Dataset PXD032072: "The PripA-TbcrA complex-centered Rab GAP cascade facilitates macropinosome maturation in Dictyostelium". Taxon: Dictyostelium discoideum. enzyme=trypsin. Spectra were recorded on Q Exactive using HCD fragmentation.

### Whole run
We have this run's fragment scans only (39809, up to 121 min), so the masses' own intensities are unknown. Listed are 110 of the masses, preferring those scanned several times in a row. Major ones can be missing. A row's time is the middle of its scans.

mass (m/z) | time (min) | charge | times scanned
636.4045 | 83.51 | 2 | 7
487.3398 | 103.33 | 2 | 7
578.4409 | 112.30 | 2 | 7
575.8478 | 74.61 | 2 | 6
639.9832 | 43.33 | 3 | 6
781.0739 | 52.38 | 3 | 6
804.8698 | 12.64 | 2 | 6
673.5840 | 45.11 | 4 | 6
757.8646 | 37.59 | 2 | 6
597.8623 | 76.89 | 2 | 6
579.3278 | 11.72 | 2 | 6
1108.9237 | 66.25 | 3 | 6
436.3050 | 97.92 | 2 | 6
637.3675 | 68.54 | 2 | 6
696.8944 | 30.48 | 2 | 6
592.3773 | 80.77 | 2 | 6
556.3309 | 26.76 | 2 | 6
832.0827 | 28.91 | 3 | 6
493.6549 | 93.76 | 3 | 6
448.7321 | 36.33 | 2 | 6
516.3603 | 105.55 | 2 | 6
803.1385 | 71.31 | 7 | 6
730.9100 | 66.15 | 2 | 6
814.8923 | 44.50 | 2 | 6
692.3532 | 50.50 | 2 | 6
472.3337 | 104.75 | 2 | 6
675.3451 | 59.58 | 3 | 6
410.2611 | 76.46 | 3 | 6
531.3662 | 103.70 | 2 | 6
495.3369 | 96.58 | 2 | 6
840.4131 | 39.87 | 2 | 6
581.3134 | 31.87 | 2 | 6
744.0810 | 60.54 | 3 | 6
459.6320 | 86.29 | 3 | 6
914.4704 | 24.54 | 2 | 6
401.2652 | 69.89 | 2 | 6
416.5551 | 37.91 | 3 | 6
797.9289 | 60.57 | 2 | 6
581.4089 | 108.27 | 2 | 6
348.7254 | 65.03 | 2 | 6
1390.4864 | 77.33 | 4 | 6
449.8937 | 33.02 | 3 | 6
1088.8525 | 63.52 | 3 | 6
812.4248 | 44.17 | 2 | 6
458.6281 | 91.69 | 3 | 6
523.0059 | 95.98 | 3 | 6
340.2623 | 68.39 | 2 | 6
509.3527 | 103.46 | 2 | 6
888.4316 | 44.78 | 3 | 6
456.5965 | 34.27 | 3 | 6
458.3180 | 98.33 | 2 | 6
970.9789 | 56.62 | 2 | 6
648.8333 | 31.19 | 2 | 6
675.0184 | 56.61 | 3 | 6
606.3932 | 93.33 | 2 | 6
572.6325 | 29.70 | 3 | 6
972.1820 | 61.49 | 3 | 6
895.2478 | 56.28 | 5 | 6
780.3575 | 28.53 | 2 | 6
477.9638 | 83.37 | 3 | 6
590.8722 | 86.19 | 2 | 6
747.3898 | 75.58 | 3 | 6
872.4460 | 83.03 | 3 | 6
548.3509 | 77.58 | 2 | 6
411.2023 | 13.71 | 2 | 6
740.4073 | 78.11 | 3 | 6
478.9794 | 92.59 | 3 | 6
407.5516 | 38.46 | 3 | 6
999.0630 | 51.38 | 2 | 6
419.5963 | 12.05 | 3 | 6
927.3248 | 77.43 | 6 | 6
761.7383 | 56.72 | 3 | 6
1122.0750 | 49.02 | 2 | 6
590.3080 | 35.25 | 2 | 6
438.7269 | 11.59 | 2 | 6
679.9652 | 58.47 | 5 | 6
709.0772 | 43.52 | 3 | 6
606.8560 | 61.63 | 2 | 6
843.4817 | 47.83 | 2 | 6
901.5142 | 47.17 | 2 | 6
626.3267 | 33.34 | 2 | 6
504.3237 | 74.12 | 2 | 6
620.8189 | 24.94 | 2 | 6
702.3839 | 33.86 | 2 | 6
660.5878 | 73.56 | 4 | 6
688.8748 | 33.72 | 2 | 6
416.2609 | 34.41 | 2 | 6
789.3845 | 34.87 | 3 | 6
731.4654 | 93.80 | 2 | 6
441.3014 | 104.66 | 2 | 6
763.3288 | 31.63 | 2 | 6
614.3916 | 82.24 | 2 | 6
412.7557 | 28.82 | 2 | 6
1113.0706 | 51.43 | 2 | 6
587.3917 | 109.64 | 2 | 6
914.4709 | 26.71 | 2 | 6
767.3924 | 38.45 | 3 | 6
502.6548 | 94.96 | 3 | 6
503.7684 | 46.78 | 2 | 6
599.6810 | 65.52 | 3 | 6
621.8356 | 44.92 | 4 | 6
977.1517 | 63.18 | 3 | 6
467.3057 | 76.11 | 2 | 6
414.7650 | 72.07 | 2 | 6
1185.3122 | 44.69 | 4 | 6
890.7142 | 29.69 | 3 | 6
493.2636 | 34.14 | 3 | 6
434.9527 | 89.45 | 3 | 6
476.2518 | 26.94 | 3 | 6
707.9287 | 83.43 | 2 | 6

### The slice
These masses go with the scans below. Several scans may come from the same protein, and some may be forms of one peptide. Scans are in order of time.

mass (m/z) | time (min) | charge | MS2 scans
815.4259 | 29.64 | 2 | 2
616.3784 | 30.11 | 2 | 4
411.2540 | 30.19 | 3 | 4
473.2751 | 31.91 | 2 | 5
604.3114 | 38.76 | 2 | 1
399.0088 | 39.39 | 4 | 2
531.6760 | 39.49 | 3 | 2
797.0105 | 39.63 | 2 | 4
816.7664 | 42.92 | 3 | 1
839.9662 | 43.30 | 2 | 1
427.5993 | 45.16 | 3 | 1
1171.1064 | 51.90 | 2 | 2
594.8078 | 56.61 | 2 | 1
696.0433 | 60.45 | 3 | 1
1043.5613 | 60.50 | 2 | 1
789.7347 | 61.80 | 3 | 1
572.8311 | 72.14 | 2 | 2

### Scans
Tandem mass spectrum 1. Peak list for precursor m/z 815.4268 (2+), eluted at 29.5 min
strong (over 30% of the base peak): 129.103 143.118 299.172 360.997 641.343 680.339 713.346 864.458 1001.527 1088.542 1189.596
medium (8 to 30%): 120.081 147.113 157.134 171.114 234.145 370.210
Interpreted peaks: 147.113 y1; 234.145 y2; 680.339 y6; 864.458 y8; 1001.527 y9; 1088.542 y10; 1189.596 y11; 171.114 b2; 299.172 b3; 370.210 b4; 129.103 y1-H2O; 143.118 a2; 120.081 immonium F
Candidate sequences:
1. GIQAATSHALGQNFSK, 99%

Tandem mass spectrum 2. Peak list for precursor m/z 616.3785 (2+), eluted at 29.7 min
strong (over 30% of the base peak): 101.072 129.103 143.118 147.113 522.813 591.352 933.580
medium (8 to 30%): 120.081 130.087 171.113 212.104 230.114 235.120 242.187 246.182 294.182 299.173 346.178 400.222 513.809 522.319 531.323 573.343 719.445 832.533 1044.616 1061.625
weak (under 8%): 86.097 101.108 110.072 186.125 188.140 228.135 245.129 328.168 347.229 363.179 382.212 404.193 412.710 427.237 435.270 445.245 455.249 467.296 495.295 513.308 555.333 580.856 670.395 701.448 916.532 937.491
Interpreted peaks: 147.113 y1; 246.182 y2; 347.229 y3; 591.352 y5; 719.445 y6; 832.533 y7; 933.580 y8; 467.296 y8 2+; 1061.625 y9; 531.323 y9 2+; 580.856 y10 2+; 171.113 b2; 299.173 b3; 400.222 b4; 513.308 b5; 129.103 y1-H2O; 130.087 y1-NH3; 573.343 y5-H2O; 701.448 y6-H2O; 1044.616 y9-NH3; 522.319 y9-H2O 2+; 522.813 y9-NH3 2+; 382.212 b4-H2O; 495.295 b5-H2O; 143.118 a2; 212.104 QT-H2O internal; 228.135 VQ internal; 230.114 QT internal; 242.187 LK internal; 245.129 PF internal; 328.168 PFT-H2O internal; 346.178 PFT internal; 445.245 PFTV internal; 86.097 immonium L/I; 101.072 immonium Q; 101.108 immonium K; 120.081 immonium F
Candidate sequences:
1. AVQTLKPFTVK, 99%

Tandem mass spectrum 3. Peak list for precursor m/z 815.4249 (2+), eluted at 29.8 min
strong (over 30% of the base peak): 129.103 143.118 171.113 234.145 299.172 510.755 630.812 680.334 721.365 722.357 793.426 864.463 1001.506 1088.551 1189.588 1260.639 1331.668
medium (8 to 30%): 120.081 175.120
The same precursor as scan 1 and at about the same time. The peaks in common include scan 1's b2, b3, y2, y6, y8, y9, y10 and y11.
Interpreted peaks: 234.145 y2; 680.334 y6; 793.426 y7; 864.463 y8; 1001.506 y9; 1088.551 y10; 1189.588 y11; 1260.639 y12; 630.812 y12 2+; 1331.668 y13; 171.113 b2; 299.172 b3; 129.103 y1-H2O; 721.365 y14-H2O 2+; 143.118 a2; 120.081 immonium F
Candidate sequences:
1. GIQAATSHALGQNFSK, 99%

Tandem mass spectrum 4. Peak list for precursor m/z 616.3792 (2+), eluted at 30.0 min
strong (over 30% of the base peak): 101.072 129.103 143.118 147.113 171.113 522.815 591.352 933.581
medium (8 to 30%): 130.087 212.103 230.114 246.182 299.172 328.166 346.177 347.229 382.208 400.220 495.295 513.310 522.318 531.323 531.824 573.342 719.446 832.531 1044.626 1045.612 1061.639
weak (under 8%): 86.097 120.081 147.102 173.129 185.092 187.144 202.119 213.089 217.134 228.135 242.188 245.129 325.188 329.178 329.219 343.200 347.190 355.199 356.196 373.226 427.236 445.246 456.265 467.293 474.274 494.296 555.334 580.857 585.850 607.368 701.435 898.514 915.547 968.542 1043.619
Same precursor as scan 2 and at about the same time. The peaks in common include scan 2's y5, y6, y7, y8, y8 2+, y9, y9 2+ and y10 2+.
Interpreted peaks: 147.113 y1; 246.182 y2; 347.229 y3; 494.296 y4; 591.352 y5; 719.446 y6; 832.531 y7; 933.581 y8; 467.293 y8 2+; 1061.639 y9; 531.323 y9 2+; 580.857 y10 2+; 171.113 b2; 299.172 b3; 400.220 b4; 513.310 b5; 129.103 y1-H2O; 130.087 y1-NH3; 329.219 y3-H2O; 573.342 y5-H2O; 701.435 y6-H2O; 1043.619 y9-H2O; 522.318 y9-H2O 2+; 522.815 y9-NH3 2+; 382.208 b4-H2O; 495.295 b5-H2O; 143.118 a2; 607.368 parent-H2O 2+; 202.119 QT-CO internal; 212.103 QT-H2O internal; 217.134 PF-CO internal; 228.135 VQ internal; 230.114 QT internal; 242.188 LK internal; 245.129 PF internal; 325.188 QTL-H2O internal; 328.166 PFT-H2O internal; 343.200 QTL internal; 346.177 PFT internal; 373.226 KPF internal; 445.246 PFTV internal; 474.274 KPFT internal; 86.097 immonium L/I; 101.072 immonium Q; 120.081 immonium F; 531.824 y9 2+ M+1
Candidate sequences:
1. AVQTLKPFTVK, 99%

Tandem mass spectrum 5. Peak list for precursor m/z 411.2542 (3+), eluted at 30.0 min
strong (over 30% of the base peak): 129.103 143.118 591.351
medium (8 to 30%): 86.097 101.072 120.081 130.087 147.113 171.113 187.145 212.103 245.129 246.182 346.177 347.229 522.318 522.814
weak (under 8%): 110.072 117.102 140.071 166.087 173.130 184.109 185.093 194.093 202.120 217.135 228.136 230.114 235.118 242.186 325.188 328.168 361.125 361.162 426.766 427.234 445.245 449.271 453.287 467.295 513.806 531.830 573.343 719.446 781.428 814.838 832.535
Same neutral mass as scan 2, at another charge and at about the same time. The peaks in common include that scan's b2, y1, y2, y3, y5, y6, y7 and y8 2+.
Interpreted peaks: 147.113 y1; 246.182 y2; 347.229 y3; 591.351 y5; 719.446 y6; 832.535 y7; 467.295 y8 2+; 171.113 b2; 129.103 y1-H2O; 130.087 y1-NH3; 573.343 y5-H2O; 522.318 y9-H2O 2+; 522.814 y9-NH3 2+; 143.118 a2; 202.120 QT-CO internal; 212.103 QT-H2O internal; 217.135 PF-CO internal; 228.136 VQ internal; 230.114 QT internal; 242.186 LK internal; 245.129 PF internal; 328.168 PFT-H2O internal; 346.177 PFT internal; 445.245 PFTV internal; 86.097 immonium L/I; 101.072 immonium Q; 120.081 immonium F
Candidate sequences:
1. AVQTLKPFTVK, 99%

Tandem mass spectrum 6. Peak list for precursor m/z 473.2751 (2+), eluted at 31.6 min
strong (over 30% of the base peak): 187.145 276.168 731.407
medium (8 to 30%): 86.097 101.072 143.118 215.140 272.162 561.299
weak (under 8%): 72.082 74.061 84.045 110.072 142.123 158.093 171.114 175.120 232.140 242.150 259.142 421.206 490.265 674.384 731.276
Interpreted peaks: 175.120 y1; 276.168 y2; 490.265 y4; 561.299 y5; 674.384 y6; 731.407 y7; 215.140 b2; 272.162 b3; 158.093 y1-NH3; 259.142 y2-NH3; 74.061 a1; 187.145 a2; 143.118 IG-CO internal; 171.114 IG internal; 242.150 GIA internal; 72.082 immonium V; 86.097 immonium L/I
Candidate sequences:
1. TIGIAVDTR, 99%

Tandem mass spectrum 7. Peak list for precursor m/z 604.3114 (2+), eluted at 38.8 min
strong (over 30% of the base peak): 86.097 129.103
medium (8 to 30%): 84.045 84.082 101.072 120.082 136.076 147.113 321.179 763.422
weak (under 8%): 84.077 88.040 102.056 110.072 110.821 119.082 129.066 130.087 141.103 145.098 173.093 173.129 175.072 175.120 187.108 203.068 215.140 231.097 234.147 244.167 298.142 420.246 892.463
Interpreted peaks: 147.113 y1; 234.147 y2; 321.179 y3; 420.246 y4; 763.422 y7; 892.463 y8; 203.068 b2; 129.103 y1-H2O; 130.087 y1-NH3; 298.142 b3-H2O; 88.040 a1; 175.072 a2; 187.108 VS internal; 231.097 ET internal; 84.045 immonium E-H2O; 84.082 immonium K-NH3; 86.097 immonium L/I; 102.056 immonium E
Candidate sequences:
1. DSLETEIVSSK, 99%

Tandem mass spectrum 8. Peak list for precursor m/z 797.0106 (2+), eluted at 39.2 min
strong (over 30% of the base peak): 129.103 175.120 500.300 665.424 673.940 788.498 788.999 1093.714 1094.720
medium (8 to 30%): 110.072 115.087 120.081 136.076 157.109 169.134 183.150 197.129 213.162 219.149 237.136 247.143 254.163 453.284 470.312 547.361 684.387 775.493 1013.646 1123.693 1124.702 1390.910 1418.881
Interpreted peaks: 175.120 y1; 470.312 y4; 1093.714 y10; 547.361 y10 2+; 673.940 y12 2+; 247.143 b2; 500.300 b4; 1123.693 b10; 1418.881 b13; 157.109 y1-H2O; 453.284 y4-NH3; 665.424 y12-NH3 2+; 219.149 a2; 788.498 parent-NH3 2+; 169.134 PV-CO internal; 197.129 PV internal; 254.163 PR internal; 120.081 immonium F; 788.999 parent-NH3 2+ M+1; 1094.720 y10 M+1; 1124.702 b10 M+1
Candidate sequences:
1. VFPRPIATLKPVVR, 90%

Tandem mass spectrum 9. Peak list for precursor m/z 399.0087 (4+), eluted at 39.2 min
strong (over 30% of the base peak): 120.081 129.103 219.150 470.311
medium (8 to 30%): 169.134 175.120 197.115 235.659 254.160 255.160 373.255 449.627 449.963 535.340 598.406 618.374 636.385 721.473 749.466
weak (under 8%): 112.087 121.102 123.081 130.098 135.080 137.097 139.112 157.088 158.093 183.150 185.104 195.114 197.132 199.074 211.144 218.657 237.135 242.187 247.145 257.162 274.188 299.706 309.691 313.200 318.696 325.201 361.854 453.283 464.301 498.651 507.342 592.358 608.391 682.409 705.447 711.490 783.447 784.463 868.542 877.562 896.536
The same neutral mass as scan 8, in a different charge state and at about the same time. Recurring here: that scan's b2, y1 and y4.
Interpreted peaks: 175.120 y1; 274.188 y2; 373.255 y3; 470.311 y4; 235.659 y4 2+; 598.406 y5; 299.706 y5 2+; 711.490 y6; 449.627 y12 3+; 498.651 y13 3+; 247.145 b2; 158.093 y1-NH3; 257.162 y2-NH3; 453.283 y4-NH3; 219.150 a2; 183.150 PI-CO internal; 211.144 PI internal; 242.187 LK internal; 254.160 PR internal; 464.301 PRPI internal; 535.340 PRPIA internal; 636.385 PRPIAT internal; 112.087 immonium R-NH3; 120.081 immonium F; 449.963 y12 3+ M+1
Candidate sequences:
1. VFPRPIATLKPVVR, 99%

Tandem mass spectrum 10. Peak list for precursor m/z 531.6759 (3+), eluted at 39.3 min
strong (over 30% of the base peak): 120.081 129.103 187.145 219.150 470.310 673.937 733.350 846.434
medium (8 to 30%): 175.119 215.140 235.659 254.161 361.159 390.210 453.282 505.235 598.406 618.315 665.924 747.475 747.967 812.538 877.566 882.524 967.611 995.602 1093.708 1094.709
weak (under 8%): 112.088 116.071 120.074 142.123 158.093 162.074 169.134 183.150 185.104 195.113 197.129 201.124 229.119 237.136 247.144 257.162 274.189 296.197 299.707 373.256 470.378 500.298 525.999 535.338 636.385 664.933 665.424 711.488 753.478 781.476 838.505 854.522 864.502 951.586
The same neutral mass as scan 9, at another charge and at about the same time. The peaks in common include that scan's y1, y2, y3, y4, y4 2+, y5, y5 2+ and y6.
Interpreted peaks: 175.119 y1; 274.189 y2; 373.256 y3; 470.310 y4; 235.659 y4 2+; 598.406 y5; 299.707 y5 2+; 711.488 y6; 812.538 y7; 1093.708 y10; 673.937 y12 2+; 747.475 y13 2+; 247.144 b2; 500.298 b4; 781.476 b7; 882.524 b8; 995.602 b9; 158.093 y1-NH3; 257.162 y2-NH3; 453.282 y4-NH3; 664.933 y12-H2O 2+; 665.424 y12-NH3 2+; 864.502 b8-H2O; 219.150 a2; 753.478 a7; 854.522 a8; 967.611 a9; 525.999 parent-NH3 3+; 169.134 PV-CO internal; 197.129 PV internal; 254.161 PR internal; 296.197 PVV internal; 535.338 PRPIA internal; 636.385 PRPIAT internal; 112.088 immonium R-NH3; 120.081 immonium F; 665.924 y12-NH3 2+ M+1; 1094.709 y10 M+1
Candidate sequences:
1. VFPRPIATLKPVVR, 99%
Further peaks fit a co-eluting peptide: TLLDIDNTR (2+), giving 215.140 b2; 390.210 y3; 505.235 y4; 733.350 y6; 846.434 y7

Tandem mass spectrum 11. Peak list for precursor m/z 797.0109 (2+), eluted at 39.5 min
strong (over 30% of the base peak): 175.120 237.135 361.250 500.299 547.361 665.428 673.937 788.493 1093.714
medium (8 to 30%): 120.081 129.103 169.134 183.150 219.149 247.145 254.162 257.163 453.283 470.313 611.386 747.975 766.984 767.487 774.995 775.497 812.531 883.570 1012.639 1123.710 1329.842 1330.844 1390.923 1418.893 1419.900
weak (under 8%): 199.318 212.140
Same precursor as scan 8 and at about the same time. The peaks in common include that scan's b4, b10, b13, y1, y4, y10, y10 2+ and y12 2+.
Interpreted peaks: 175.120 y1; 470.313 y4; 812.531 y7; 883.570 y8; 1093.714 y10; 547.361 y10 2+; 673.937 y12 2+; 247.145 b2; 500.299 b4; 1123.710 b10; 1418.893 b13; 257.163 y2-NH3; 453.283 y4-NH3; 1329.842 y12-NH3; 665.428 y12-NH3 2+; 219.149 a2; 788.493 parent-NH3 2+; 254.162 PR internal; 120.081 immonium F; 1330.844 y12-NH3 M+1; 1419.900 b13 M+1
Candidate sequences:
1. VFPRPIATLKPVVR, 90%

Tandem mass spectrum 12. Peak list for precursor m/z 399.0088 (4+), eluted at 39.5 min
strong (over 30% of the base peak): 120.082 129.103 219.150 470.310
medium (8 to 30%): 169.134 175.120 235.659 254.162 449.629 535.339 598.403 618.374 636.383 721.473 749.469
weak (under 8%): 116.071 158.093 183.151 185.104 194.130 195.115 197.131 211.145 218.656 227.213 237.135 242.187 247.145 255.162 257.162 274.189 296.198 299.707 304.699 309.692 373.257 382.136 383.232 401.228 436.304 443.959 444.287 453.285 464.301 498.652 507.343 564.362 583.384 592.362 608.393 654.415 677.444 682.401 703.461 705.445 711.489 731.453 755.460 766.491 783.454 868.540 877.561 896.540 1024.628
Same neutral mass as scan 10, in a different charge state and at about the same time. Recurring here: scan 10's y1, y2, y3, y4, y4 2+, y5, y5 2+ and y6.
Interpreted peaks: 175.120 y1; 274.189 y2; 373.257 y3; 470.310 y4; 235.659 y4 2+; 598.403 y5; 299.707 y5 2+; 711.489 y6; 449.629 y12 3+; 498.652 y13 3+; 247.145 b2; 158.093 y1-NH3; 257.162 y2-NH3; 453.285 y4-NH3; 219.150 a2; 169.134 PV-CO internal; 183.151 PI-CO internal; 197.131 PV internal; 211.145 PI internal; 242.187 LK internal; 254.162 PR internal; 296.198 PVV internal; 383.232 PIAT internal; 401.228 FPR internal; 464.301 PRPI internal; 535.339 PRPIA internal; 636.383 PRPIAT internal; 120.082 immonium F
Candidate sequences:
1. VFPRPIATLKPVVR, 99%

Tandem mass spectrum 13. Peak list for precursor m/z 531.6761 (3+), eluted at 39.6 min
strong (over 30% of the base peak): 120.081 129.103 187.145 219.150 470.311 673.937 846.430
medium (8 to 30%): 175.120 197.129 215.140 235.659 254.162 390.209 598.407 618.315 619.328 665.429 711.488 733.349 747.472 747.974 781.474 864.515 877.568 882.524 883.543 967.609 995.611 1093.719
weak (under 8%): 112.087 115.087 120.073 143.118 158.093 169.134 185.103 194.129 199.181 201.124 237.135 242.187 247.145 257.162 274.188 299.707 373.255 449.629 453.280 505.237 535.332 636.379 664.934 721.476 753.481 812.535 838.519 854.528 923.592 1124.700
The same neutral mass as scan 8, in a different charge state and at about the same time. Shared peaks include that scan's b2, y1, y4, y10 and y12 2+.
Interpreted peaks: 175.120 y1; 274.188 y2; 373.255 y3; 470.311 y4; 235.659 y4 2+; 598.407 y5; 299.707 y5 2+; 711.488 y6; 812.535 y7; 1093.719 y10; 673.937 y12 2+; 449.629 y12 3+; 747.472 y13 2+; 247.145 b2; 781.474 b7; 882.524 b8; 995.611 b9; 158.093 y1-NH3; 257.162 y2-NH3; 453.280 y4-NH3; 664.934 y12-H2O 2+; 665.429 y12-NH3 2+; 864.515 b8-H2O; 219.150 a2; 753.481 a7; 854.528 a8; 967.609 a9; 169.134 PV-CO internal; 197.129 PV internal; 242.187 LK internal; 254.162 PR internal; 112.087 immonium R-NH3; 120.081 immonium F; 747.974 y13 2+ M+1
Candidate sequences:
1. VFPRPIATLKPVVR, 99%
Further peaks fit a co-eluting peptide: TLLDIDNTR (2+), giving 215.140 b2; 390.209 y3; 505.237 y4; 733.349 y6; 846.430 y7

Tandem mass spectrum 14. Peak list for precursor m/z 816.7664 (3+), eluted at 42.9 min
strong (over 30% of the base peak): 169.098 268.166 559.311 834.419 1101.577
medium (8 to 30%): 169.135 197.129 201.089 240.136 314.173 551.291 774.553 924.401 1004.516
Interpreted peaks: 559.311 y5; 834.419 y8; 1004.516 y10; 1101.577 y11; 551.291 y11 2+; 169.098 PA internal; 169.135 PV-CO internal; 197.129 PV internal; 240.136 APA internal; 268.166 APV internal
Candidate sequences:
1. SATPAPASSAPAAPVAPAVSSTPVESK, 60%

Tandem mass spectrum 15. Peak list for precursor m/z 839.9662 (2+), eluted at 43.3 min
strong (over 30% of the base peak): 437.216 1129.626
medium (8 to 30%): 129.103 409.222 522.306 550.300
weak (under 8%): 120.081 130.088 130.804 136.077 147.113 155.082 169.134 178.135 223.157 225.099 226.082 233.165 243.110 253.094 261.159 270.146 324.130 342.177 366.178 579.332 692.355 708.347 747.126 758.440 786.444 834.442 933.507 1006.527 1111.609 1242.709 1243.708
Interpreted peaks: 834.442 y8; 933.507 y9; 1129.626 y11; 1242.709 y12; 437.216 b4; 550.300 b5; 1111.609 y11-H2O; 409.222 a4; 522.306 a5; 225.099 DH-CO internal; 253.094 DH internal; 324.130 ADH internal; 366.178 DHI internal; 1243.708 y12 M+1
Candidate sequences:
1. LADHIPVVETSIAGTR, 90%

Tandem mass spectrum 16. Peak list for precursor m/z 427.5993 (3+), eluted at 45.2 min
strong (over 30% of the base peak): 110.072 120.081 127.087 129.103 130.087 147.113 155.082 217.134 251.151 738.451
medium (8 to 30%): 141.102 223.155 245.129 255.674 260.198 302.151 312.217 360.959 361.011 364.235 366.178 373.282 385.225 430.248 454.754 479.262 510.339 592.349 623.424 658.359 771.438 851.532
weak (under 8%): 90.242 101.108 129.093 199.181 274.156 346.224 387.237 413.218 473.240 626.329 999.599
Interpreted peaks: 147.113 y1; 260.198 y2; 373.282 y3; 510.339 y4; 255.674 y4 2+; 623.424 y5; 312.217 y5 2+; 129.103 y1-H2O; 130.087 y1-NH3; 364.235 IHI internal; 101.108 immonium K; 110.072 immonium H
Candidate sequences:
1. IKRMEIHIIK, 80%

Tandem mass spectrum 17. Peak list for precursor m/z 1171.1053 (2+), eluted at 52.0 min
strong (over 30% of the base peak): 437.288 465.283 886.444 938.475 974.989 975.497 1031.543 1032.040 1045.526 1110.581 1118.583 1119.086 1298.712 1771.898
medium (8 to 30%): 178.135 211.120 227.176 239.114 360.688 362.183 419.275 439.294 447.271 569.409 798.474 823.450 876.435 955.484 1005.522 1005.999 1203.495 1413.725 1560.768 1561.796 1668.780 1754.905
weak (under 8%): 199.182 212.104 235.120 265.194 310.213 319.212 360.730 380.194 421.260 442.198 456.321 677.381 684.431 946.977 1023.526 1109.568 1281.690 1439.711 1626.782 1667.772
Interpreted peaks: no assignments
Candidate sequences: none found

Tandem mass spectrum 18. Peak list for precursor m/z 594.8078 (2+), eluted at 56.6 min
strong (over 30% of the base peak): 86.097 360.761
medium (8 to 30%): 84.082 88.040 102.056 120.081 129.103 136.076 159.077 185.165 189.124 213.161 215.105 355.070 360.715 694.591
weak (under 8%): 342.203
Interpreted peaks: 189.124 y2; 213.161 b2; 342.203 b3; 185.165 a2; 215.105 VD internal; 86.097 immonium L/I; 88.040 immonium D; 102.056 immonium E
Candidate sequences:
1. LVEDDTVDLVA, 60%

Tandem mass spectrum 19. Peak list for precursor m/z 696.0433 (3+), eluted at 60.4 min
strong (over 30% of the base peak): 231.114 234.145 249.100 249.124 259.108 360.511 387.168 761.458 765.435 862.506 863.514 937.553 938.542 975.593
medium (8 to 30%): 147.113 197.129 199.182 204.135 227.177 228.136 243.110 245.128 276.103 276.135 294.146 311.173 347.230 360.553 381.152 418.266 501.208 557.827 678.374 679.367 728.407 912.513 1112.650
Interpreted peaks: 147.113 y1; 234.145 y2; 347.230 y3; 418.266 y4; 761.458 y7; 862.506 y8; 975.593 y9; 1112.650 y10; 678.374 y12 2+; 259.108 b2-H2O; 387.168 b3-H2O; 501.208 b4-H2O; 249.124 a2; 228.136 NL internal; 243.110 QN internal; 245.128 PF internal; 276.135 FQ internal; 381.152 DQH internal; 863.514 y8 M+1
Candidate sequences:
1. EFQNLVDQHITPFVALSK, 99%

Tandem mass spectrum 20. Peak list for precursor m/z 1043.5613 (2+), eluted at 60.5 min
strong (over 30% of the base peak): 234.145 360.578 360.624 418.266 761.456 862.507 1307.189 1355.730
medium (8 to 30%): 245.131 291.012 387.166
The same neutral mass as scan 19, in a different charge state and at about the same time. The peaks in common include scan 19's y2, y4, y7 and y8.
Interpreted peaks: 234.145 y2; 418.266 y4; 761.456 y7; 862.507 y8; 1355.730 y12; 387.166 b3-H2O; 245.131 PF internal
Candidate sequences:
1. EFQNLVDQHITPFVALSK, 90%

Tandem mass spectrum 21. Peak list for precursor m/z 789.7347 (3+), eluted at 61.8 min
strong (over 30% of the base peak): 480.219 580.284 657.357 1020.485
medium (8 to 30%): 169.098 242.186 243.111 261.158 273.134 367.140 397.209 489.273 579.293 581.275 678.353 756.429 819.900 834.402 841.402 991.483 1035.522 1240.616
Interpreted peaks: 261.158 y2; 489.273 y4; 657.357 y6; 756.429 y7; 367.140 b3; 480.219 b4; 579.293 b5; 397.209 b7 2+; 1035.522 b9; 169.098 PA internal; 243.111 NQ internal
Candidate sequences:
1. NDHIVTINQWNEFVPALDNK, 90%

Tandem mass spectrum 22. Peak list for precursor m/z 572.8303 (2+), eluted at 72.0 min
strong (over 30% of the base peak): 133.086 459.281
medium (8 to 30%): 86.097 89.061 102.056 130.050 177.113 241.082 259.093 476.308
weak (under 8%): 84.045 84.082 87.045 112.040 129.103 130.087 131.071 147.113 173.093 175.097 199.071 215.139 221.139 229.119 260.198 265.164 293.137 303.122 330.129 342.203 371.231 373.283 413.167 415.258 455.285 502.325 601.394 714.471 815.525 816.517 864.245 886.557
Interpreted peaks: 147.113 y1; 260.198 y2; 373.283 y3; 502.325 y4; 601.394 y5; 714.471 y6; 815.525 y7; 886.557 y8; 130.050 b1; 259.093 b2; 330.129 b3; 129.103 y1-H2O; 130.087 y1-NH3; 241.082 b2-H2O; 413.167 b4-H2O; 102.056 a1; 342.203 IVE internal; 455.285 IVEL internal; 84.045 immonium E-H2O; 84.082 immonium K-NH3; 86.097 immonium L/I
Candidate sequences:
1. [Acetyl]-SEATIVELLK, 99%

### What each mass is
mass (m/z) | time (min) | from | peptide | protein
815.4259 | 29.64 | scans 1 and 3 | GIQAATSHALGQNFSK | proS
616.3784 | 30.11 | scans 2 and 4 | AVQTLKPFTVK | rpl13
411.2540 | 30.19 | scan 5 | AVQTLKPFTVK | rpl13
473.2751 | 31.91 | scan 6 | TIGIAVDTR | rpl13
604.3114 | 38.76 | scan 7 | DSLETEIVSSK | cap
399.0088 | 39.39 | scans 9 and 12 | VFPRPIATLKPVVR | rpl13
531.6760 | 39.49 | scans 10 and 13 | VFPRPIATLKPVVR | rpl13
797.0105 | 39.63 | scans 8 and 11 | VFPRPIATLKPVVR | rpl13
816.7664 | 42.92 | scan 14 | SATPAPASSAPAAPVAPAVSSTPVESK (uncertain) | cap, if the peptide is right
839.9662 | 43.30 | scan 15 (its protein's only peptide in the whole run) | LADHIPVVETSIAGTR | eif6 (rests on one peptide)
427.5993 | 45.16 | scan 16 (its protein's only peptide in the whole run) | IKRMEIHIIK (uncertain) | cyp513A3, if the peptide is right (rests on one peptide)
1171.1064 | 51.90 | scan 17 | no label | -
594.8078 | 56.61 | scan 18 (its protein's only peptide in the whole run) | LVEDDTVDLVA (uncertain) | psmD13, if the peptide is right (rests on one peptide)
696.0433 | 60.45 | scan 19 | EFQNLVDQHITPFVALSK | cap
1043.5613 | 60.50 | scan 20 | EFQNLVDQHITPFVALSK | cap
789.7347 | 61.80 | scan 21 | NDHIVTINQWNEFVPALDNK | proS
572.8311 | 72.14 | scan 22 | [Acetyl]-SEATIVELLK | cap

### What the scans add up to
- Scans 1, 3 and 21: 2 peptides of proline--tRNA ligase (proS, Q54Q07). These scans cover residues 267-282 and 447-466 of its 548 residues.
- Scans 2, 4, 5, 6, 8, 9, 10, 11, 12 and 13: 3 peptides of Large ribosomal subunit protein eL13 (rpl13, Q54E20). These scans cover residues 45-58, 91-99 and 145-155 of its 209 residues.
- Scans 7, 19, 20 and 22: 3 peptides of Adenylyl cyclase-associated protein (cap, P54654). These scans cover residues 2-11, 54-71 and 411-421 of its 464 residues. Scan 14 may belong here too.